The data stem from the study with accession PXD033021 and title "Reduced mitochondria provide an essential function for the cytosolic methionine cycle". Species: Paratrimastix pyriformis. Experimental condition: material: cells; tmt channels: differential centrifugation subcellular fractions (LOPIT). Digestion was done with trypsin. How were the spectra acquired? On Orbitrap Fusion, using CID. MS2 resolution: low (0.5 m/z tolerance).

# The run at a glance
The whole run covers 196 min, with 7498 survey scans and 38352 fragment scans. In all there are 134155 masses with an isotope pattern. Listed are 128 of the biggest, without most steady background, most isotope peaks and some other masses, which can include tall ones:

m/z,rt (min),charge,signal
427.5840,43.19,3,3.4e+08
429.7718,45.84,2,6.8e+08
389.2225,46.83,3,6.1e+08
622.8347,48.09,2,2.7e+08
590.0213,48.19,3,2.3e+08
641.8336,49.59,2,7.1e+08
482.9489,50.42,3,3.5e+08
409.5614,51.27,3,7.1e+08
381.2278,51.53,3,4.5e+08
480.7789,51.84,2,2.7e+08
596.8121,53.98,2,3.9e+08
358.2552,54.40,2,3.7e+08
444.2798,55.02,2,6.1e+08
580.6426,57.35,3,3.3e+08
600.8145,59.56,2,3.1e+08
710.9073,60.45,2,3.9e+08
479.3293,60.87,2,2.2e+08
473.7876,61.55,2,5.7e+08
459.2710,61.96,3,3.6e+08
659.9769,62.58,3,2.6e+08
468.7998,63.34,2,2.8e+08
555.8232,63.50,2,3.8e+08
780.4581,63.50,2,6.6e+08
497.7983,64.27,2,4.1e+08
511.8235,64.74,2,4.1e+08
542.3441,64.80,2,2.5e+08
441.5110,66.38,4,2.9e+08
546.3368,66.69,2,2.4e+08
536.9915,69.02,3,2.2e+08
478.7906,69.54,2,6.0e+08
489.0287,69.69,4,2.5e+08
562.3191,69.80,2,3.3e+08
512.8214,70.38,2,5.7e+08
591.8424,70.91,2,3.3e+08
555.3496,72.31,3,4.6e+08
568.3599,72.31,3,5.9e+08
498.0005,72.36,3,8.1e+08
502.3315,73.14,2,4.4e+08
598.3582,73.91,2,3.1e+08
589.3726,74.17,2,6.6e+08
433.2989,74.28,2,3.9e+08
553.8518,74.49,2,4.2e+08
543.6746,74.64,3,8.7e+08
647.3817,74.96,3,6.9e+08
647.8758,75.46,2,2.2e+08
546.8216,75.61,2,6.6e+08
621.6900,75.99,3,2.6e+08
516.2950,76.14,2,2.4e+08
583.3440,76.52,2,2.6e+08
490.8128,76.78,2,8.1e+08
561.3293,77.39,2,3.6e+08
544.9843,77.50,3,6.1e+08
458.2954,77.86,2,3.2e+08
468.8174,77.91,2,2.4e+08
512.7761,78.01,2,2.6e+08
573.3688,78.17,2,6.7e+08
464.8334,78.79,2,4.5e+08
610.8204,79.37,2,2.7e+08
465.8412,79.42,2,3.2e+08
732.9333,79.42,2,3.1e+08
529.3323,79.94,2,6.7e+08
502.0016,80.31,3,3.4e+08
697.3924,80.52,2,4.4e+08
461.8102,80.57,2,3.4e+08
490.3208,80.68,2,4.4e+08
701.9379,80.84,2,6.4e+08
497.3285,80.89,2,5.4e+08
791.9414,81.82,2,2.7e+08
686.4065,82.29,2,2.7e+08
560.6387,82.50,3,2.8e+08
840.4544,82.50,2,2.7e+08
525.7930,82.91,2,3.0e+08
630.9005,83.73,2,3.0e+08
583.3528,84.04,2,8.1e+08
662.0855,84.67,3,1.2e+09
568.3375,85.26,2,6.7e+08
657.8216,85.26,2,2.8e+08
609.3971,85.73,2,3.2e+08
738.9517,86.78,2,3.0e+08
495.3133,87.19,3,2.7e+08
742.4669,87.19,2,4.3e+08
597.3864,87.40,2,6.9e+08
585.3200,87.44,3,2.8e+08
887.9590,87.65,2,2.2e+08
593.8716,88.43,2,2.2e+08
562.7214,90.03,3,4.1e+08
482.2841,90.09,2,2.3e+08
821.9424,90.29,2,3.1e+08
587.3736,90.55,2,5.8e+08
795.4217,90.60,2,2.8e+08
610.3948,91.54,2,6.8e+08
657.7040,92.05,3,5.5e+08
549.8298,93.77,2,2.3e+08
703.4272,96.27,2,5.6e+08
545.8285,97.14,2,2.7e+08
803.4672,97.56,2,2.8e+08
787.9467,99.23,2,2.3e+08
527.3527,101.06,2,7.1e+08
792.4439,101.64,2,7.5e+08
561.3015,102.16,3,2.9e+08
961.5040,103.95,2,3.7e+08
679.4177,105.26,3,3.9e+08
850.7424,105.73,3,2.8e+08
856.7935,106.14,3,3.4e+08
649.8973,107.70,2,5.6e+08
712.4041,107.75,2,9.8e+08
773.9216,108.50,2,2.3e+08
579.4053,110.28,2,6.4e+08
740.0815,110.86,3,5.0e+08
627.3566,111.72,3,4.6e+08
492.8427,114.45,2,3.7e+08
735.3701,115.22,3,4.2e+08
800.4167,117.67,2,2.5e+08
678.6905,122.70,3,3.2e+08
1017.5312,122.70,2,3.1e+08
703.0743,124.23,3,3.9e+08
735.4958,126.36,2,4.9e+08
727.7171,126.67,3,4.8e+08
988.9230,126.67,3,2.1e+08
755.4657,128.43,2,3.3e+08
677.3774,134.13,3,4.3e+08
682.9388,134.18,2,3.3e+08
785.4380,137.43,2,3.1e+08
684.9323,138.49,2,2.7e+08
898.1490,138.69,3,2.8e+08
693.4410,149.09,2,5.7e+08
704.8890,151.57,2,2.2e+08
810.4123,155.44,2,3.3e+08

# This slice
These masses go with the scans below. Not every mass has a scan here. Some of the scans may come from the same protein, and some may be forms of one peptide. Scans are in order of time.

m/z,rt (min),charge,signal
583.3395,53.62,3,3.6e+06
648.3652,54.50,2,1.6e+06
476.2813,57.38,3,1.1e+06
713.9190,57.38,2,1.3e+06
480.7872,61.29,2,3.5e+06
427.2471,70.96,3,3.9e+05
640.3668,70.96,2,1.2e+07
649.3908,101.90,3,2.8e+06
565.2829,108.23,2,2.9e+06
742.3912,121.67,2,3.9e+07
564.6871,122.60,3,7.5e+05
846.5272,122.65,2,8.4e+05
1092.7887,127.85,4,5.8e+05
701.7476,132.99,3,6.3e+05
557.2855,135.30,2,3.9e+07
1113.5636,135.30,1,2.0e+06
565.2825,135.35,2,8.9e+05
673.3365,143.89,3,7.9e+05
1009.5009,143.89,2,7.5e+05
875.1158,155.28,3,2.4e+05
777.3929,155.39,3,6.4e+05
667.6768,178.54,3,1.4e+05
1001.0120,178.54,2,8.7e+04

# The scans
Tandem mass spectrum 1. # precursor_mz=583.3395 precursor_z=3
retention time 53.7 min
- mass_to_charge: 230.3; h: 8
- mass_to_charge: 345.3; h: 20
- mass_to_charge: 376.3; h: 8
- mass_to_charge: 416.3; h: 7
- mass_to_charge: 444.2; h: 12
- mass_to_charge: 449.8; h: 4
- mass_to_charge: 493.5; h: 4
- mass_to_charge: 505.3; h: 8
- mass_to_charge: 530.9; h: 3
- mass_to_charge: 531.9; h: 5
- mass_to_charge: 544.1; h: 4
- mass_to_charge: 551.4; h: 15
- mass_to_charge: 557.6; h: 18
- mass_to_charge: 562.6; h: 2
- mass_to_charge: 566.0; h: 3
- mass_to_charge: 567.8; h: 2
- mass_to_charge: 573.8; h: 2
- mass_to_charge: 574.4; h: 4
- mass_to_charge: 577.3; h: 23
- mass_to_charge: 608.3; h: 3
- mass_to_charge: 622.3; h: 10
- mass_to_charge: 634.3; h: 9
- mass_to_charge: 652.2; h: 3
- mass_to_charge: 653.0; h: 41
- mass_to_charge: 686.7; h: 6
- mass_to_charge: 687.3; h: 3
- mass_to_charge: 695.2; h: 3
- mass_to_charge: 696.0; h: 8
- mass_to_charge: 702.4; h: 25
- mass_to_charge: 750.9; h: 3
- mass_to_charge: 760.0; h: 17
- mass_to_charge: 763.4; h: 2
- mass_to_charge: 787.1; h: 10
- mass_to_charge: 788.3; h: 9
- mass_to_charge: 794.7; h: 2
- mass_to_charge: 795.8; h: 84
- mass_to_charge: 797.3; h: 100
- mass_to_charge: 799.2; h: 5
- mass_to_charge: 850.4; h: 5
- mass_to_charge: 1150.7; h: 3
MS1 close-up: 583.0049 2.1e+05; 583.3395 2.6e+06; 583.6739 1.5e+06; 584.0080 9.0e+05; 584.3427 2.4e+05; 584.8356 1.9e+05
Annotated peaks: 376.3 -> y1+; 505.3 -> y2+; 634.3 -> y3+; 763.4 -> y4+; 850.4 -> y5+; 653.0 -> y7++; 702.4 -> y8++; 345.3 -> b1+; 444.2 -> b2+; 449.8 -> b4++; 493.5 -> b5++; 557.6 -> b6++; 622.3 -> b7++; 687.3 -> b8++; 416.3 -> a2+; 577.3 -> p-H2O+++
Top candidate: [+229.1629]-DVPK[+229.1629]SEEEK[+229.1629]
Chance of being right: 99%
Protein: Histone H2B (PAPYR_3997, A0ABQ8UJD0)

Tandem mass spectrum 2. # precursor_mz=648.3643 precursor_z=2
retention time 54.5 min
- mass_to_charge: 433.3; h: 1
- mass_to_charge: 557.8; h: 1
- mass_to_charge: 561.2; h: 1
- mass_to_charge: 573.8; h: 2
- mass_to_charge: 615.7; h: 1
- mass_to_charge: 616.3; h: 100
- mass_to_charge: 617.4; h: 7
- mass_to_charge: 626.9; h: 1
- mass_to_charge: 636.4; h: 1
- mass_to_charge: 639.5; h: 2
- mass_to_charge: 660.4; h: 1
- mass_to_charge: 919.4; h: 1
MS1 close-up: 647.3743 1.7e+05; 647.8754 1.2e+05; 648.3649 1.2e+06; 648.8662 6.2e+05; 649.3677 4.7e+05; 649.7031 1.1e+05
Annotated peaks: 433.3 -> y2+; 639.5 -> p-H2O++
Top candidate: [+229.1629]-M[+15.9949]C[+57.0215]VVQGK[+229.1629]
Chance of being right: 90%
Protein: Ras-related protein Rab-14 (PAPYR_848, A0ABQ8UUY7)

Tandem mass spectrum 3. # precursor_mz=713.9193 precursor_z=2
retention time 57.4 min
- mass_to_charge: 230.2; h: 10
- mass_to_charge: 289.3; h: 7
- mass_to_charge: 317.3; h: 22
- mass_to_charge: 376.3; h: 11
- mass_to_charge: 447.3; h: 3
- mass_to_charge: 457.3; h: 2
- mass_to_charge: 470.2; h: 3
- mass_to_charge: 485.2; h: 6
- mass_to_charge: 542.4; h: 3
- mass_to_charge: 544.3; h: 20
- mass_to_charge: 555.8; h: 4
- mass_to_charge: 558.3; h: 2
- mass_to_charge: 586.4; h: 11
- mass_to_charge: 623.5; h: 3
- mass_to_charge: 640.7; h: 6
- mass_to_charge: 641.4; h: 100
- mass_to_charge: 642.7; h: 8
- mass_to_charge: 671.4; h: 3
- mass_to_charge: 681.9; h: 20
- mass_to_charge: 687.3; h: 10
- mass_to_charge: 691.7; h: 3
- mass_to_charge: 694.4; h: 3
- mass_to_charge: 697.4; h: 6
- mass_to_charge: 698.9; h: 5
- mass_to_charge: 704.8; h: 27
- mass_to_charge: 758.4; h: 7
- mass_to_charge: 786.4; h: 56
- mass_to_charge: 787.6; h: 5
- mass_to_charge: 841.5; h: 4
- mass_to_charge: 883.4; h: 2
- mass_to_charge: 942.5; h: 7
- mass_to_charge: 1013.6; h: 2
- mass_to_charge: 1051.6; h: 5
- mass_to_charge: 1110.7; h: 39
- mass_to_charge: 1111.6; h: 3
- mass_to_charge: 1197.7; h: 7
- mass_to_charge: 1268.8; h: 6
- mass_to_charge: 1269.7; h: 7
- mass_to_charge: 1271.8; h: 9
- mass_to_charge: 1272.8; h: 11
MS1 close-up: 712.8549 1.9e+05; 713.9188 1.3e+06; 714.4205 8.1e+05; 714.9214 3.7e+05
Annotated peaks: 376.3 -> y1+; 447.3 -> y2+; 544.3 -> y3+; 641.4 -> y4+; 841.5 -> y6+; 942.5 -> y7+; 1013.6 -> y8+; 1110.7 -> y9+; 555.8 -> y9++; 317.3 -> b1+; 485.2 -> b3+; 586.4 -> b4+; 786.4 -> b6+; 883.4 -> b7+; 1051.6 -> b9+; 623.5 -> y4-H2O+; 694.4 -> y5-H2O+; 697.4 -> b5-H2O+; 289.3 -> a1+; 457.3 -> a3+; 558.3 -> a4+; 687.3 -> a5+; 758.4 -> a6+; 704.8 -> p-H2O++; 787.6 -> b6+ isotope; 1111.6 -> y9+ isotope
Top candidate: [+229.1629]-SPATEAPPAK[+229.1629]
Chance of being right: 99%
Protein: Histone H2B (PAPYR_3997, A0ABQ8UJD0)

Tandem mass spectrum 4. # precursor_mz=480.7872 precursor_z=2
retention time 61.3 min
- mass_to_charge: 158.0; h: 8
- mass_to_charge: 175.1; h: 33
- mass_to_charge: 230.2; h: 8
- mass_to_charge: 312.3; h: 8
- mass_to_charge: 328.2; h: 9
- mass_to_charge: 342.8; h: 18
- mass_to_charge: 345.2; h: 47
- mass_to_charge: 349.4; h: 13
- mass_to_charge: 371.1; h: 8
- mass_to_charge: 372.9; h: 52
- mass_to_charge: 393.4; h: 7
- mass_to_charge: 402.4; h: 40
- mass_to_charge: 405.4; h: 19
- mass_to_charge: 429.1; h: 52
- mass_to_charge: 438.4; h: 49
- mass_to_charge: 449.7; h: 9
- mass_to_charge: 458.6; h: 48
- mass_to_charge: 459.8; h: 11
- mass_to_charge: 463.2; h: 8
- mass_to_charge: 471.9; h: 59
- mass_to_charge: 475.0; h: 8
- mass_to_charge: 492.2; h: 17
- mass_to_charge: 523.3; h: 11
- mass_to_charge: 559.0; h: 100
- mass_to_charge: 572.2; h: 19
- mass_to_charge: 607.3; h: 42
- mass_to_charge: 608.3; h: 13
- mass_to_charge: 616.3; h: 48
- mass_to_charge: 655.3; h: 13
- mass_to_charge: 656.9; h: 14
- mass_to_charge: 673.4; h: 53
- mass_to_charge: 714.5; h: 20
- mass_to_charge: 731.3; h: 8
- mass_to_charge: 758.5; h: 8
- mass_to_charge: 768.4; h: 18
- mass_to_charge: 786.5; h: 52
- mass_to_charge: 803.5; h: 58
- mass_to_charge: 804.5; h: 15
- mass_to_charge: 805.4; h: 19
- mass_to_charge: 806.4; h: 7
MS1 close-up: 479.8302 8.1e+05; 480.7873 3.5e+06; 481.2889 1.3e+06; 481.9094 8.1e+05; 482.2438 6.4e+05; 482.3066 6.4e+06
Annotated peaks: 175.1 -> y1+; 458.6 -> y4+; 402.4 -> b2+; 673.4 -> b5+; 786.5 -> b6+; 158.0 -> y1-NH3+; 655.3 -> b5-H2O+; 768.4 -> b6-H2O+; 758.5 -> a6+; 471.9 -> p-H2O++; 459.8 -> y4+ isotope
Top candidate: [+229.1629]-GDTGIIR
Chance of being right: 45%
Close rivals: [+229.1629]-DGTLAVR (15%)
More than one peptide fits the precursor and some of the fragments.
Protein: SET and MYND domain-containing protein (PAPYR_2169, A0ABQ8UT09), if the peptide is right

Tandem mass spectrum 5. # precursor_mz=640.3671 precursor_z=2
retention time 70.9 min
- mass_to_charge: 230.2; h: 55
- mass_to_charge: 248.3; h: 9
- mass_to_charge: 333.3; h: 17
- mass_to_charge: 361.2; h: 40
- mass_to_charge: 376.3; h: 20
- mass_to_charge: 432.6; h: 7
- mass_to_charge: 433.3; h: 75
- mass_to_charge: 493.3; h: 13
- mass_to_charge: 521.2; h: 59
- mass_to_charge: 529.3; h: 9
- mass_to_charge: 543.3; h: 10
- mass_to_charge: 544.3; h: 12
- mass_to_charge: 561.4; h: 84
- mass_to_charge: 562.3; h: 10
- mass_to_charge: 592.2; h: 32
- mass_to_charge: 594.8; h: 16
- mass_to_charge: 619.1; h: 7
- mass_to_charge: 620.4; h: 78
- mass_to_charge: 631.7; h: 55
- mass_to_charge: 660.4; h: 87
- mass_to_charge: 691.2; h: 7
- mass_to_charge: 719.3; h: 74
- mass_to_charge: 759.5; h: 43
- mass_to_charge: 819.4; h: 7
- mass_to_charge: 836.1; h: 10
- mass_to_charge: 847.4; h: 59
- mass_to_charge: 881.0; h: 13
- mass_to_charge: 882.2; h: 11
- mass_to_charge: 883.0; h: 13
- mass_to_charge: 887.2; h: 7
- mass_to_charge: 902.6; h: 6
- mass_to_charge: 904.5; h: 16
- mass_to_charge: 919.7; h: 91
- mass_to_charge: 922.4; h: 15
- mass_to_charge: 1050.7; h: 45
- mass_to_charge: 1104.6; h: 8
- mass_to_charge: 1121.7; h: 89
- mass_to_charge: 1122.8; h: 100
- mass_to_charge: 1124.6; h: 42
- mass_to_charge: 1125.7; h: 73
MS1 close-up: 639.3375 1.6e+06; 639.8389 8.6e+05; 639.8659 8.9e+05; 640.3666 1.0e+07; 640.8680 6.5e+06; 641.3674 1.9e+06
Annotated peaks: 376.3 -> y1+; 433.3 -> y2+; 561.4 -> y3+; 660.4 -> y4+; 759.5 -> y5+; 919.7 -> y6+; 361.2 -> b1+; 521.2 -> b2+; 620.4 -> b3+; 719.3 -> b4+; 847.4 -> b5+; 904.5 -> b6+; 543.3 -> y3-H2O+; 544.3 -> y3-NH3+; 902.6 -> y6-NH3+; 333.3 -> a1+; 493.3 -> a2+; 592.2 -> a3+; 691.2 -> a4+; 819.4 -> a5+; 631.7 -> p-H2O++; 562.3 -> y3+ isotope
Top candidate: [+229.1629]-MC[+57.0215]VVQGK[+229.1629]
Chance of being right: 99%
Protein: Ras-related protein Rab-14 (PAPYR_848, A0ABQ8UUY7)

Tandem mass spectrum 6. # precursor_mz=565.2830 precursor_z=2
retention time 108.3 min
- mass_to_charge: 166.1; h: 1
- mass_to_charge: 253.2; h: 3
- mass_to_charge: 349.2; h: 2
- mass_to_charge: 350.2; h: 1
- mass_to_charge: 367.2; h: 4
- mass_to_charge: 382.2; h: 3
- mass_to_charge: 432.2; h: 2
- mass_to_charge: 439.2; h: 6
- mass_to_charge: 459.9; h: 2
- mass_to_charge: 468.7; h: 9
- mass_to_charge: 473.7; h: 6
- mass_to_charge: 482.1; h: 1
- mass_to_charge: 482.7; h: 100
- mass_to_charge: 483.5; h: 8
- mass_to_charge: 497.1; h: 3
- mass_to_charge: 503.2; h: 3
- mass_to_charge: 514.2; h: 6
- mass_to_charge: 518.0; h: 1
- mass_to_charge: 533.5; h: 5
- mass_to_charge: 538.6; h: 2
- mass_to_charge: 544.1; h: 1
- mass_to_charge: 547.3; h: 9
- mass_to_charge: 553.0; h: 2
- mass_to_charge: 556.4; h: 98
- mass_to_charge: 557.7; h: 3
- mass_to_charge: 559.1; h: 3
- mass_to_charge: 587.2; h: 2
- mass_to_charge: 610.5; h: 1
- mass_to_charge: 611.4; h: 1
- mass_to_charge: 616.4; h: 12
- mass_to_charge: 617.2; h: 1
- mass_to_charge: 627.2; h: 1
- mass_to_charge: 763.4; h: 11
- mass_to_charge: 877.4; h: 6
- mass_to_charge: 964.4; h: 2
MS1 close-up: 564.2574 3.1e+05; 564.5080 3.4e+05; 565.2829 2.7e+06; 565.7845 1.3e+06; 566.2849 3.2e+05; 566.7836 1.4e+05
Annotated peaks: 253.2 -> y2+; 367.2 -> y3+; 514.2 -> y4+; 432.2 -> b2+; 503.2 -> b3+; 616.4 -> b4+; 763.4 -> b5+; 877.4 -> b6+; 964.4 -> b7+; 497.1 -> y4-NH3+; 556.4 -> p-H2O++; 617.2 -> b4+ isotope
Top candidate: [+229.1629]-AMAIM[+15.9949]NSF
Chance of being right: 99%
Protein: Histone H2B (PAPYR_3997, A0ABQ8UJD0)

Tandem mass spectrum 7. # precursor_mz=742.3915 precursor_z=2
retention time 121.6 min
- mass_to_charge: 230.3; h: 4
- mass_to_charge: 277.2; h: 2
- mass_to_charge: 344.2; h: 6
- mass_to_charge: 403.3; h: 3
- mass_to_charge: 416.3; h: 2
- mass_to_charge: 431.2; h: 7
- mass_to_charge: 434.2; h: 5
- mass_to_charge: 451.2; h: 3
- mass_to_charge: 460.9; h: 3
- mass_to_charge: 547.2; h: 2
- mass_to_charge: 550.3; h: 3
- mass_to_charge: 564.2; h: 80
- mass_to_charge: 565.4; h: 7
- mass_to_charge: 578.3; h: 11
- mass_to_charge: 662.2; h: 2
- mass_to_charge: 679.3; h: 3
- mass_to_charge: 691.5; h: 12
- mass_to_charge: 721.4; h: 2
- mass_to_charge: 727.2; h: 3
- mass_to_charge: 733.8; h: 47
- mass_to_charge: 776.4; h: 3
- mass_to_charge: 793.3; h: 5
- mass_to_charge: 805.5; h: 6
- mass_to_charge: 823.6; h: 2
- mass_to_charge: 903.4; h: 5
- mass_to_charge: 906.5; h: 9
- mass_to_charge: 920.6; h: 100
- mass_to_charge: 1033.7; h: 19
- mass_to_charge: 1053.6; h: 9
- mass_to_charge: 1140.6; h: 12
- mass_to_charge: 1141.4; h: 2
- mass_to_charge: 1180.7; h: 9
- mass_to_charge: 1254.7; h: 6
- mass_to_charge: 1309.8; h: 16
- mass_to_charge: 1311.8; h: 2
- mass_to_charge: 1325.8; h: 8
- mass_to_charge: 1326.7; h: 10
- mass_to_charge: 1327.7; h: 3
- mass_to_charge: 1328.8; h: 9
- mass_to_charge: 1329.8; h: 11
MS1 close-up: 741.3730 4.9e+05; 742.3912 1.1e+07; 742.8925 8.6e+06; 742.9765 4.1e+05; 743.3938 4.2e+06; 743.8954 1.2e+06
Annotated peaks: 451.2 -> y3+; 564.2 -> y4+; 679.3 -> y5+; 793.3 -> y6+; 906.5 -> y7+; 1053.6 -> y8+; 1140.6 -> y9+; 344.2 -> b1+; 431.2 -> b2+; 578.3 -> b3+; 691.5 -> b4+; 805.5 -> b5+; 920.6 -> b6+; 1033.7 -> b7+; 1180.7 -> b8+; 1309.8 -> b9+; 434.2 -> y3-NH3+; 776.4 -> y6-NH3+; 903.4 -> b6-NH3+; 403.3 -> a2+; 550.3 -> a3+; 733.8 -> p-H2O++; 565.4 -> y4+ isotope; 1141.4 -> y9+ isotope
Top candidate: [+229.1629]-NSFINDIFER
Chance of being right: 99%
Protein: Histone H2B (PAPYR_3997, A0ABQ8UJD0)

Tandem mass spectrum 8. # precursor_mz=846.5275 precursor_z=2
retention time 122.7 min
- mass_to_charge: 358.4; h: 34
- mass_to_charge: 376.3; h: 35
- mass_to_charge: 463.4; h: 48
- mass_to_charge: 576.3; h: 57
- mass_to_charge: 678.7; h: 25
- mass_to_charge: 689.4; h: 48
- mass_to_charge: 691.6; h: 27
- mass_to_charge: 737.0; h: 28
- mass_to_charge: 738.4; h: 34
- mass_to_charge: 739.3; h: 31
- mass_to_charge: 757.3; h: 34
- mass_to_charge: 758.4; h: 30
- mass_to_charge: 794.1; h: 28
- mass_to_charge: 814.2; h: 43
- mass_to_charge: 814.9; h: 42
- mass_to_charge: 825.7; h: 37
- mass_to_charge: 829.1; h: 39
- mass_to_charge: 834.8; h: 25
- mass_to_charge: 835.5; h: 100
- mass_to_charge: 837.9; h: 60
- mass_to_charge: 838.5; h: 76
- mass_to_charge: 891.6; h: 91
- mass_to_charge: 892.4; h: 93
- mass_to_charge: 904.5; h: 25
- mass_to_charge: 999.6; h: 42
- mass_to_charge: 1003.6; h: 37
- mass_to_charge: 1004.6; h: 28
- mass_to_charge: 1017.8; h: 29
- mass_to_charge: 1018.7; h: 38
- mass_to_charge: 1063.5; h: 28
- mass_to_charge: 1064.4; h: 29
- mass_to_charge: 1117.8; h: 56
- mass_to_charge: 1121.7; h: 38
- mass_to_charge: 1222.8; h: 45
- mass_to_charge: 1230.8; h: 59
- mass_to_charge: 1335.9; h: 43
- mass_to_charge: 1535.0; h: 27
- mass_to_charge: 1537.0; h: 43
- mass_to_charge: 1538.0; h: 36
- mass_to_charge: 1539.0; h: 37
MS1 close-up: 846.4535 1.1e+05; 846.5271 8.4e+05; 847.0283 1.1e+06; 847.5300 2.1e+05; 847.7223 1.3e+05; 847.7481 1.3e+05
Annotated peaks: 376.3 -> y1+; 463.4 -> y2+; 576.3 -> y3+; 689.4 -> y4+; 358.4 -> b1+; 757.3 -> b5+; 904.5 -> b6+; 1003.6 -> b7+; 837.9 -> p-H2O++; 1004.6 -> b7+ isotope
Top candidate: [+229.1629]-QLTGQFVLLSK[+229.1629]
Chance of being right: 99%
Protein: Pumilio 5 (PAPYR_7762, A0ABQ8UDS5)

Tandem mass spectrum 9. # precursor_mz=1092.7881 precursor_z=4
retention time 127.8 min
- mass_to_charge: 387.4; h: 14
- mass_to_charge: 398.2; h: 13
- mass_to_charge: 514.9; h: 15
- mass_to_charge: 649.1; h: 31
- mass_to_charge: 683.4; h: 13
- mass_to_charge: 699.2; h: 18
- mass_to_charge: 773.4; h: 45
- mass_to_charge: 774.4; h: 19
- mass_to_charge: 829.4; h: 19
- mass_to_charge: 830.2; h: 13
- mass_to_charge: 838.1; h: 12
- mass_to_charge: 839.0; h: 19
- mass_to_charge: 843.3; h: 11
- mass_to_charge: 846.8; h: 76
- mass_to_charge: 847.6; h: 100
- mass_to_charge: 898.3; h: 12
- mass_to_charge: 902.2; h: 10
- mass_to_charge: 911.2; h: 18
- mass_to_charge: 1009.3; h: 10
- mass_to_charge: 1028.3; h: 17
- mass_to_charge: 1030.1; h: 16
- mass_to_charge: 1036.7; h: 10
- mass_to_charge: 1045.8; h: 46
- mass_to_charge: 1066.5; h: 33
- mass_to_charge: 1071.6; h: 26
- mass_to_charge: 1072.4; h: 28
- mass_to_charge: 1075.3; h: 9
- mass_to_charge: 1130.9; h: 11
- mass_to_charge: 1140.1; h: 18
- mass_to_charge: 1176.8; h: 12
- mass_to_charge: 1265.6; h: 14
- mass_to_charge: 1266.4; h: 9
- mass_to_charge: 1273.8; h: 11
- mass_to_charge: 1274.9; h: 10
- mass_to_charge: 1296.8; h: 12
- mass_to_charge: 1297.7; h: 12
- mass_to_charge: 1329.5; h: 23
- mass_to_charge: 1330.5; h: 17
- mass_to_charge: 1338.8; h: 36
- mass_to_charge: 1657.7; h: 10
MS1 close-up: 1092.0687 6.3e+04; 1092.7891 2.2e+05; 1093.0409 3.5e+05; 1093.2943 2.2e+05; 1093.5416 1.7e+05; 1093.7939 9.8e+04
Annotated peaks: 773.4 -> y6+; 387.4 -> y6++; 1028.3 -> y9+; 514.9 -> y9++; 1296.8 -> y12+; 649.1 -> y12++; 846.8 -> y16++; 911.2 -> y17++; 1045.8 -> y20++; 1176.8 -> y22++; 843.3 -> b6+; 1071.6 -> b8+; 1657.7 -> b15+; 829.4 -> b15++; 1036.7 -> y20-H2O++; 774.4 -> y6+ isotope
Top candidate: [+229.1629]-IQN[+0.9840]GSLDLGSDGGNVEQTDFPTAQPPTTPGNPGTPGAGDK[+229.1629] as its M+1 isotope
Chance of being right: 85%
Protein: Ras-related protein Rab-14 (PAPYR_848, A0ABQ8UUY7)

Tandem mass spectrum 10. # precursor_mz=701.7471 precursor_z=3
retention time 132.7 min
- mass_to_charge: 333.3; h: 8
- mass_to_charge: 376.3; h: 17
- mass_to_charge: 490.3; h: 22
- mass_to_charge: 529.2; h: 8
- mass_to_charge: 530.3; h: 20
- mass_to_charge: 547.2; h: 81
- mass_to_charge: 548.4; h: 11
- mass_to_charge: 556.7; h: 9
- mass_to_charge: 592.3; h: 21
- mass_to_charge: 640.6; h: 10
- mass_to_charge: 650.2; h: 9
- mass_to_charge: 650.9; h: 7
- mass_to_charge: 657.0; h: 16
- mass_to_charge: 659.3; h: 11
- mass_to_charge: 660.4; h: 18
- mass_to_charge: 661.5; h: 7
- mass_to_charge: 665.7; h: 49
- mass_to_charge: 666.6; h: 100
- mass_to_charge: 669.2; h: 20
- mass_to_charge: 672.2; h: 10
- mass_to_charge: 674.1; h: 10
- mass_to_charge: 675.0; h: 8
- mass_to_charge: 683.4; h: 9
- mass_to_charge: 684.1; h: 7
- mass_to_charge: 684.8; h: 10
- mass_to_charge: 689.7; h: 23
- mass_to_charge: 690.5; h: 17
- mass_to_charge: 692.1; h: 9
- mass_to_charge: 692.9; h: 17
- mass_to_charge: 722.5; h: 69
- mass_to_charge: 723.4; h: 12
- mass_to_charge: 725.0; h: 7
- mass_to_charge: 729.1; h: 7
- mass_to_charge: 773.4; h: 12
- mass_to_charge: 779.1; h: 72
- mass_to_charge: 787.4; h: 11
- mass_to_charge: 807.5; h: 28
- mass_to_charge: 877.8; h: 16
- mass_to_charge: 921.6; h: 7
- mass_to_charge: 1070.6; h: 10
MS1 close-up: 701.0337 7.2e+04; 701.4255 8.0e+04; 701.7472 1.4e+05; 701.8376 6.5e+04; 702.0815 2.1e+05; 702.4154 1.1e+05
Annotated peaks: 376.3 -> y1+; 490.3 -> y2+; 547.2 -> y3+; 660.4 -> y4+; 659.3 -> b4+; 1070.6 -> b8+; 592.3 -> b9++; 665.7 -> b10++; 722.5 -> b11++; 779.1 -> b12++; 807.5 -> b13++; 529.2 -> y3-H2O+; 657.0 -> b10-H2O++; 530.3 -> a3+ or y3-NH3+; 773.4 -> y5+ or y12++; 548.4 -> y3+ isotope; 661.5 -> y4+ isotope
Top candidate: [+229.1629]-NLTTPNTVIM[+15.9949]LIGNK[+229.1629]
Chance of being right: 99%
Protein: Ras-related protein Rab-14 (PAPYR_848, A0ABQ8UUY7)

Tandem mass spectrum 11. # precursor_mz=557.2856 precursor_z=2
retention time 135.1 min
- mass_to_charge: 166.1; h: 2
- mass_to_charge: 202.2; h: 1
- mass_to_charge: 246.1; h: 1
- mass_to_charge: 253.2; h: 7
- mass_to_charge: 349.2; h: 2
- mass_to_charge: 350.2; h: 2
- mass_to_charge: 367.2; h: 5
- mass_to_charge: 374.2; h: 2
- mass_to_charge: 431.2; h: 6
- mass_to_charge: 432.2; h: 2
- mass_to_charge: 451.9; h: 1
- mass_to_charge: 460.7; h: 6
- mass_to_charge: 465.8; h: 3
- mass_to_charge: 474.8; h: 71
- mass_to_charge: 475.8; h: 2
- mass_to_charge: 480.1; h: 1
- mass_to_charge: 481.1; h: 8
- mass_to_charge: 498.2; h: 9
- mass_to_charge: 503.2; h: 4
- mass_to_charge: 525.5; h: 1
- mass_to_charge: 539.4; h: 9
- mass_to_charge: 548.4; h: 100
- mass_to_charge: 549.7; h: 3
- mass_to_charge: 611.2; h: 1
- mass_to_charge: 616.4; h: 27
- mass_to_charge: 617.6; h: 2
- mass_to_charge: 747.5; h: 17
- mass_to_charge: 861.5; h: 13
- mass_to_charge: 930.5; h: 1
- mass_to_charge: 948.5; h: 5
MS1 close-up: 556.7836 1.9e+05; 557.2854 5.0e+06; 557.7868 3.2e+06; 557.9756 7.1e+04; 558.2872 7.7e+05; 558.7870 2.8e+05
Relative to scan 6, this peptide measures about 15.99 Da lighter. The peaks in common include scan 6's b3+, b4+, y2+ and y3+. Shifted by that mass: scan 6's b5+ to 747.5, b6+ to 861.5, b7+ to 948.5, y4+ to 498.2.
Annotated peaks: 166.1 -> y1+; 253.2 -> y2+; 367.2 -> y3+; 498.2 -> y4+; 503.2 -> b3+; 616.4 -> b4+; 747.5 -> b5+; 861.5 -> b6+; 948.5 -> b7+; 349.2 -> y3-H2O+; 481.1 -> y4-NH3+; 930.5 -> b7-H2O+; 548.4 -> p-H2O++
Top candidate: [+229.1629]-AMAIMNSF
Chance of being right: 99%
Protein: Histone H2B (PAPYR_3997, A0ABQ8UJD0)

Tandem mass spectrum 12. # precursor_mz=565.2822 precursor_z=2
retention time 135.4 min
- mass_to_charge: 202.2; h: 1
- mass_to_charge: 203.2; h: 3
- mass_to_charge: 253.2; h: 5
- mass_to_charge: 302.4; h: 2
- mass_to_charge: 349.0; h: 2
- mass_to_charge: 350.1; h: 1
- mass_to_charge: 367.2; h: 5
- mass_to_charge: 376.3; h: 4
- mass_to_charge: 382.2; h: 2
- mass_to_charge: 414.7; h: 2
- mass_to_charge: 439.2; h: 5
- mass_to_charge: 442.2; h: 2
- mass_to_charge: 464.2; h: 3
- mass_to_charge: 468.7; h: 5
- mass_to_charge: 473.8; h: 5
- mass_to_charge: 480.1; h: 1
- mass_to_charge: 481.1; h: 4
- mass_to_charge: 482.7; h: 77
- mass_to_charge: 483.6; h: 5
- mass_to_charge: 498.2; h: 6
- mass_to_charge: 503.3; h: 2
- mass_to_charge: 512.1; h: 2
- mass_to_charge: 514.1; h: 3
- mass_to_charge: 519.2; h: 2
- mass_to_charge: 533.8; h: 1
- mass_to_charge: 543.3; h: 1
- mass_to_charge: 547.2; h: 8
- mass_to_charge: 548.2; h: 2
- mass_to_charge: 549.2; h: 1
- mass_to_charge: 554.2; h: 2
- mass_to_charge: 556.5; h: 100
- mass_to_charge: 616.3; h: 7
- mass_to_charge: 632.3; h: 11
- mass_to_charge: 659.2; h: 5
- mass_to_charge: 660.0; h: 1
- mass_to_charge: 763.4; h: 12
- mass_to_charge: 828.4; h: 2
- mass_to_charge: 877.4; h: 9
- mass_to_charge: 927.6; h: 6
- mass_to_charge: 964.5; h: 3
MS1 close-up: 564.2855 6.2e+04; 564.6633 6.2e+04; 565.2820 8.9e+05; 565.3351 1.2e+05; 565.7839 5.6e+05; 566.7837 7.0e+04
Same precursor as scan 6, but 27 min later. A modification may sit on another residue here, which would move the fragments between the two sites. Recurring here: scan 6's b5+, b6+, b7+, y2+ and y3+.
Annotated peaks: 253.2 -> y2+; 367.2 -> y3+; 498.2 -> y4+; 632.3 -> b4+; 763.4 -> b5+; 877.4 -> b6+; 964.5 -> b7+; 480.1 -> y4-H2O+; 481.1 -> y4-NH3+; 556.5 -> p-H2O++
Top candidate: [+229.1629]-AM[+15.9949]AIMNSF
Chance of being right: 98%
Protein: Histone H2B (PAPYR_3997, A0ABQ8UJD0)

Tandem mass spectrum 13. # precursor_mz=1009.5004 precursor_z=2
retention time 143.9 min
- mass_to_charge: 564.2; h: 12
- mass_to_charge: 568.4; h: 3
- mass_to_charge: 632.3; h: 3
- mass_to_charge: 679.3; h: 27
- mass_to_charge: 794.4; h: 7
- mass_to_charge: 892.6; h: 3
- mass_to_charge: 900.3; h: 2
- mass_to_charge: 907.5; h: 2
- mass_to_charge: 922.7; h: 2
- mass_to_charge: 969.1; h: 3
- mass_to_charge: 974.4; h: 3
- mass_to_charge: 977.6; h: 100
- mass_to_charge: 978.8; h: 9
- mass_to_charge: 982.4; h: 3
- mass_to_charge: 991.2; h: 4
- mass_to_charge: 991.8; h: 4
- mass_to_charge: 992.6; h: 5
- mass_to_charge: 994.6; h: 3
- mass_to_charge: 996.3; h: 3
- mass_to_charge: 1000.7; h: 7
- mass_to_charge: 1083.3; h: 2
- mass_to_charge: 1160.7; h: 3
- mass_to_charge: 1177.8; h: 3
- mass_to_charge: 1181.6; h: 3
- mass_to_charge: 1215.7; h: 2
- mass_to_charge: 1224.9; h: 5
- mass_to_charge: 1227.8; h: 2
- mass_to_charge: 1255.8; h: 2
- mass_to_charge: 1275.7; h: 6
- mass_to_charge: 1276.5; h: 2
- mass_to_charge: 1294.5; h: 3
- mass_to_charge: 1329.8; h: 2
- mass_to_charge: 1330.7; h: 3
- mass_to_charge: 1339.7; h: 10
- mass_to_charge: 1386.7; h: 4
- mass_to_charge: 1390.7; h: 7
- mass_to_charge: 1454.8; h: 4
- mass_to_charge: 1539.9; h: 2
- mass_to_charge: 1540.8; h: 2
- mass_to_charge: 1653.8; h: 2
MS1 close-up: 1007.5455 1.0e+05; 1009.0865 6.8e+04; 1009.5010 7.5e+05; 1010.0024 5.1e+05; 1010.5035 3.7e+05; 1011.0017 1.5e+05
Compared with scan 7, this peptide measures about 534.22 Da heavier. Recurring here: scan 7's y4+ and y5+. Shifted by that mass: scan 7's b5+ to 1339.7 (b10+ here), b6+ to 1454.8 (b11+ here).
Annotated peaks: 564.2 -> y4+; 679.3 -> y5+; 794.4 -> y6+; 907.5 -> y7+; 1386.7 -> y11+; 632.3 -> b4+; 1224.9 -> b9+; 1339.7 -> b10+; 1454.8 -> b11+; 1539.9 -> a12+; 1000.7 -> p-H2O++
Top candidate: [+229.1629]-AM[+15.9949]AIMNSFIN[+0.9840]DIFER
Chance of being right: 85%
Protein: Histone H2B (PAPYR_3997, A0ABQ8UJD0)

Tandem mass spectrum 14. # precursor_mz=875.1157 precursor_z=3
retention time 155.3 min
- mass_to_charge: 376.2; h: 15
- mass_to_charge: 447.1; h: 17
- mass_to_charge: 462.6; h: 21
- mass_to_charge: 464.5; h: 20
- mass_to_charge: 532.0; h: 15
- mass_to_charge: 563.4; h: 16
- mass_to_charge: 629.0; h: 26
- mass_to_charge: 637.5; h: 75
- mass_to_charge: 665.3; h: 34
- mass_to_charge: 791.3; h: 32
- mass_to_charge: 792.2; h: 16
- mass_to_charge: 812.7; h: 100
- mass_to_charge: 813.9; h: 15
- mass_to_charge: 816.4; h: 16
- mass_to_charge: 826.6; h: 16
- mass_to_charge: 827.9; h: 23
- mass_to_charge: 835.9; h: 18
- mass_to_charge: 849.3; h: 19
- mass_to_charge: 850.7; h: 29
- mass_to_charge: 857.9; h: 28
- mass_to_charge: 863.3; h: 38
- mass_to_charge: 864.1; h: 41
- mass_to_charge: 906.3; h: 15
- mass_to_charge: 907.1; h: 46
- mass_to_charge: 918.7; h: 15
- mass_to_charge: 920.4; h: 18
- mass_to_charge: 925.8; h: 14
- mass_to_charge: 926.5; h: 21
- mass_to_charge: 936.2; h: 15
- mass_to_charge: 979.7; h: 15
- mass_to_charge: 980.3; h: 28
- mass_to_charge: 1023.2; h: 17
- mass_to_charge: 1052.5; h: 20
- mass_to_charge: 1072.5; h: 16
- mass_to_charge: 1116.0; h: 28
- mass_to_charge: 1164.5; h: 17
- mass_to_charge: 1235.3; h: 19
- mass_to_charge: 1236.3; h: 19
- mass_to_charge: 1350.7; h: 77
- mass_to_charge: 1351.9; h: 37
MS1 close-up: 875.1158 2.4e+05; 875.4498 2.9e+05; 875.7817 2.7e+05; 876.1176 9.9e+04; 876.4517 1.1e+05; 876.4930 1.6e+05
Annotated peaks: 376.2 -> y1+; 447.1 -> y2+; 665.3 -> y4+; 812.7 -> y5+; 532.0 -> y7++; 637.5 -> y9++; 791.3 -> b5+; 920.4 -> b6+; 1164.5 -> b8+; 1350.7 -> b10+; 906.3 -> b14++; 980.3 -> b15++; 1116.0 -> b18-NH3++ or b18-H2O++; 792.2 -> b5+ isotope; 813.9 -> y5+ isotope; 1351.9 -> b10+ isotope
Top candidate: [+229.1629]-DAIFDEMLADPNHLFSMAK[+229.1629]
Chance of being right: 99%
Protein: Pumilio 5 (PAPYR_7762, A0ABQ8UDS5)

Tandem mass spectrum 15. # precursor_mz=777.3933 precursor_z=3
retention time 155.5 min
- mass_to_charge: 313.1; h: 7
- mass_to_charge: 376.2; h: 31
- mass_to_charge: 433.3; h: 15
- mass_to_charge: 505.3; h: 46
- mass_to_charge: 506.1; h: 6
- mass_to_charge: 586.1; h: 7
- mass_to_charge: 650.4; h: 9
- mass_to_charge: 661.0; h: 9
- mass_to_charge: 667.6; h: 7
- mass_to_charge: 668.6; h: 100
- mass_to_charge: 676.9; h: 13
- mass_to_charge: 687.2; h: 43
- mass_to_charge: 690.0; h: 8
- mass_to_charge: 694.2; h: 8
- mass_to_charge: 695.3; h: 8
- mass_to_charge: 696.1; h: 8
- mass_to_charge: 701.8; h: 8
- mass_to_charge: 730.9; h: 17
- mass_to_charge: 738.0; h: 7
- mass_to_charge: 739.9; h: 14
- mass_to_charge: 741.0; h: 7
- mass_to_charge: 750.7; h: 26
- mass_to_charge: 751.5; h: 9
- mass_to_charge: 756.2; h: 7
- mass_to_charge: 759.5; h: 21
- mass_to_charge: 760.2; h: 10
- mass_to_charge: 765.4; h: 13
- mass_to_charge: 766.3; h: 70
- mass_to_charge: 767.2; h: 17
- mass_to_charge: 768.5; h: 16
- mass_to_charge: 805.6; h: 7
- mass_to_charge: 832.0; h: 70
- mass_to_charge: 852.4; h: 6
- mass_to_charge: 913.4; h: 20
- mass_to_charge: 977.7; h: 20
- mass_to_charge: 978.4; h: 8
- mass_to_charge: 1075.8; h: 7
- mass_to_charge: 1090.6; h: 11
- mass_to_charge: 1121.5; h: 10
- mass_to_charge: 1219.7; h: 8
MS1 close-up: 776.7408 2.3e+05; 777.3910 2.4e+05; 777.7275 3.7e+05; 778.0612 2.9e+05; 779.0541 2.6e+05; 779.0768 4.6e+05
Annotated peaks: 376.2 -> y1+; 505.3 -> y2+; 668.6 -> y3+; 852.4 -> y5+; 759.5 -> b7+; 977.7 -> b9+; 1090.6 -> b10+; 1219.7 -> b11+; 661.0 -> b12++; 739.9 -> b14++; 832.0 -> b16++; 913.4 -> b17++; 978.4 -> b18++; 650.4 -> y3-H2O+; 687.2 -> b13-H2O++; 730.9 -> b14-H2O++; 766.3 -> b15-H2O++
Top candidate: TGENVEEAFLETASAIYEK[+229.1629]
Chance of being right: 99%
Protein: Ras-related protein Rab-14 (PAPYR_848, A0ABQ8UUY7)

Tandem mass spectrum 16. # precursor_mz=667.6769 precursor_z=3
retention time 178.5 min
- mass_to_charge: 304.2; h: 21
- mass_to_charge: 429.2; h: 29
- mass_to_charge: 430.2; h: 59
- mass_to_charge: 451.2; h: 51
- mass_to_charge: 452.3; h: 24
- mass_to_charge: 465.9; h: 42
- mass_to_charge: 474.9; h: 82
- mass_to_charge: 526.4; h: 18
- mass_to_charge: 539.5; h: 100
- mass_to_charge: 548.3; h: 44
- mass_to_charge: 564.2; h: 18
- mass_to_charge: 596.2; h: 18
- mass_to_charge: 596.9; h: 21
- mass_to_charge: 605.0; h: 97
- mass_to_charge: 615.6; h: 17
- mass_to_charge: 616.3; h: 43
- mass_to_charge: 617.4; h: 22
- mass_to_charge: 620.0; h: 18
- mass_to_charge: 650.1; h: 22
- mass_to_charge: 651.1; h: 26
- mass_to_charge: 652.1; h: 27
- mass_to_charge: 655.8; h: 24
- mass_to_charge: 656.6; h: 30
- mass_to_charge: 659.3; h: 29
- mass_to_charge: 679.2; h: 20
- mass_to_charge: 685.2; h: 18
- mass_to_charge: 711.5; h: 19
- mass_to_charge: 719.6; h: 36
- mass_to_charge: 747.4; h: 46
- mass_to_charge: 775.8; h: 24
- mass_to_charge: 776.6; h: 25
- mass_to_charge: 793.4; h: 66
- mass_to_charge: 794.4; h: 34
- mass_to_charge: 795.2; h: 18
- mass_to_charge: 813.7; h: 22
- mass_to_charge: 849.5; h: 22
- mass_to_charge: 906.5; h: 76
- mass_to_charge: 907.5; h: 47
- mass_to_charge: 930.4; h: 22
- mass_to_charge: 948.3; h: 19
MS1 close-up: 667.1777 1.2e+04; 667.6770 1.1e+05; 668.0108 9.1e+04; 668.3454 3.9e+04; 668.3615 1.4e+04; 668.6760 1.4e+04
Relative to scan 7, the neutral mass is about 517.24 Da heavier. The peaks in common include scan 7's y3+, y4+, y5+, y6+ and y7+. Moved by the same mass: scan 7's b2+ to 948.3 (b7+ here).
Annotated peaks: 304.2 -> y2+; 451.2 -> y3+; 564.2 -> y4+; 679.2 -> y5+; 793.4 -> y6+; 906.5 -> y7+; 616.3 -> b4+; 747.4 -> b5+; 948.3 -> b7+; 474.9 -> b7++; 548.3 -> b8++; 605.0 -> b9++; 719.6 -> b11++; 775.8 -> b12++; 849.5 -> b13++; 465.9 -> b7-H2O++; 539.5 -> b8-H2O++; 617.4 -> b4+ isotope; 794.4 -> y6+ isotope; 907.5 -> y7+ isotope
Top candidate: [+229.1629]-AMAIMNSFINDIFER
Chance of being right: 99%
Protein: Histone H2B (PAPYR_3997, A0ABQ8UJD0)

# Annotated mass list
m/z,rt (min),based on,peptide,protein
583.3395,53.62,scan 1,[+229.1629]-DVPK[+229.1629]SEEEK[+229.1629],Histone H2B (A0ABQ8UJD0)
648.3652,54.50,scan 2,[+229.1629]-M[+15.9949]C[+57.0215]VVQGK[+229.1629],Ras-related protein Rab-14 (A0ABQ8UUY7)
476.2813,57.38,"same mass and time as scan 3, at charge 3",[+229.1629]-SPATEAPPAK[+229.1629],Histone H2B (A0ABQ8UJD0)
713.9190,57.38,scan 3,[+229.1629]-SPATEAPPAK[+229.1629],Histone H2B (A0ABQ8UJD0)
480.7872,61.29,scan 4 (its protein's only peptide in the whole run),[+229.1629]-GDTGIIR (only a guess),"SET and MYND domain-containing protein (A0ABQ8UT09), if the peptide is right (rests on one peptide)"
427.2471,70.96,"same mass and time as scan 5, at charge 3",[+229.1629]-MC[+57.0215]VVQGK[+229.1629],Ras-related protein Rab-14 (A0ABQ8UUY7)
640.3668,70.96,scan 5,[+229.1629]-MC[+57.0215]VVQGK[+229.1629],Ras-related protein Rab-14 (A0ABQ8UUY7)
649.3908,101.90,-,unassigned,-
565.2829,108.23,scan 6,[+229.1629]-AMAIM[+15.9949]NSF,Histone H2B (A0ABQ8UJD0)
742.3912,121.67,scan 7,[+229.1629]-NSFINDIFER,Histone H2B (A0ABQ8UJD0)
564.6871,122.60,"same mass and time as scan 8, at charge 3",[+229.1629]-QLTGQFVLLSK[+229.1629],Pumilio 5 (A0ABQ8UDS5)
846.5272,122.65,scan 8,[+229.1629]-QLTGQFVLLSK[+229.1629],Pumilio 5 (A0ABQ8UDS5)
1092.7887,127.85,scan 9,[+229.1629]-IQN[+0.9840]GSLDLGSDGGNVEQTDFPTAQPPTTPGNPGTPGAGDK[+229.1629] as its M+1 isotope,Ras-related protein Rab-14 (A0ABQ8UUY7)
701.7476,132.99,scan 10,[+229.1629]-NLTTPNTVIM[+15.9949]LIGNK[+229.1629],Ras-related protein Rab-14 (A0ABQ8UUY7)
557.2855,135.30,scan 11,[+229.1629]-AMAIMNSF,Histone H2B (A0ABQ8UJD0)
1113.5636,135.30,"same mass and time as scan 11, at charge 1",[+229.1629]-AMAIMNSF,Histone H2B (A0ABQ8UJD0)
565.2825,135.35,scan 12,[+229.1629]-AM[+15.9949]AIMNSF,Histone H2B (A0ABQ8UJD0)
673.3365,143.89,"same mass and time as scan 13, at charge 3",[+229.1629]-AM[+15.9949]AIMNSFIN[+0.9840]DIFER,Histone H2B (A0ABQ8UJD0)
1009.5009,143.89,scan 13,[+229.1629]-AM[+15.9949]AIMNSFIN[+0.9840]DIFER,Histone H2B (A0ABQ8UJD0)
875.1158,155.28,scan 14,[+229.1629]-DAIFDEMLADPNHLFSMAK[+229.1629],Pumilio 5 (A0ABQ8UDS5)
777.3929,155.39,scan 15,TGENVEEAFLETASAIYEK[+229.1629],Ras-related protein Rab-14 (A0ABQ8UUY7)
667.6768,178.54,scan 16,[+229.1629]-AMAIMNSFINDIFER,Histone H2B (A0ABQ8UJD0)
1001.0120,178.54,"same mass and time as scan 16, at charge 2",[+229.1629]-AMAIMNSFINDIFER,Histone H2B (A0ABQ8UJD0)

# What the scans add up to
- Scans 1, 3, 6, 7, 11, 12, 13 and 16: 5 peptides of Histone H2B (PAPYR_3997, A0ABQ8UJD0). These scans cover residues 10-28 and 60-74 of its 127 residues.
- Scans 2, 5, 9, 10 and 15: 4 peptides of Ras-related protein Rab-14 (PAPYR_848, A0ABQ8UUY7). These scans cover residues 52-58, 111-125 and 156-214 of its 217 residues.
- Scans 8 and 14: 2 peptides of Pumilio 5 (PAPYR_7762, A0ABQ8UDS5). These scans cover residues 769-779 and 800-818 of its 916 residues.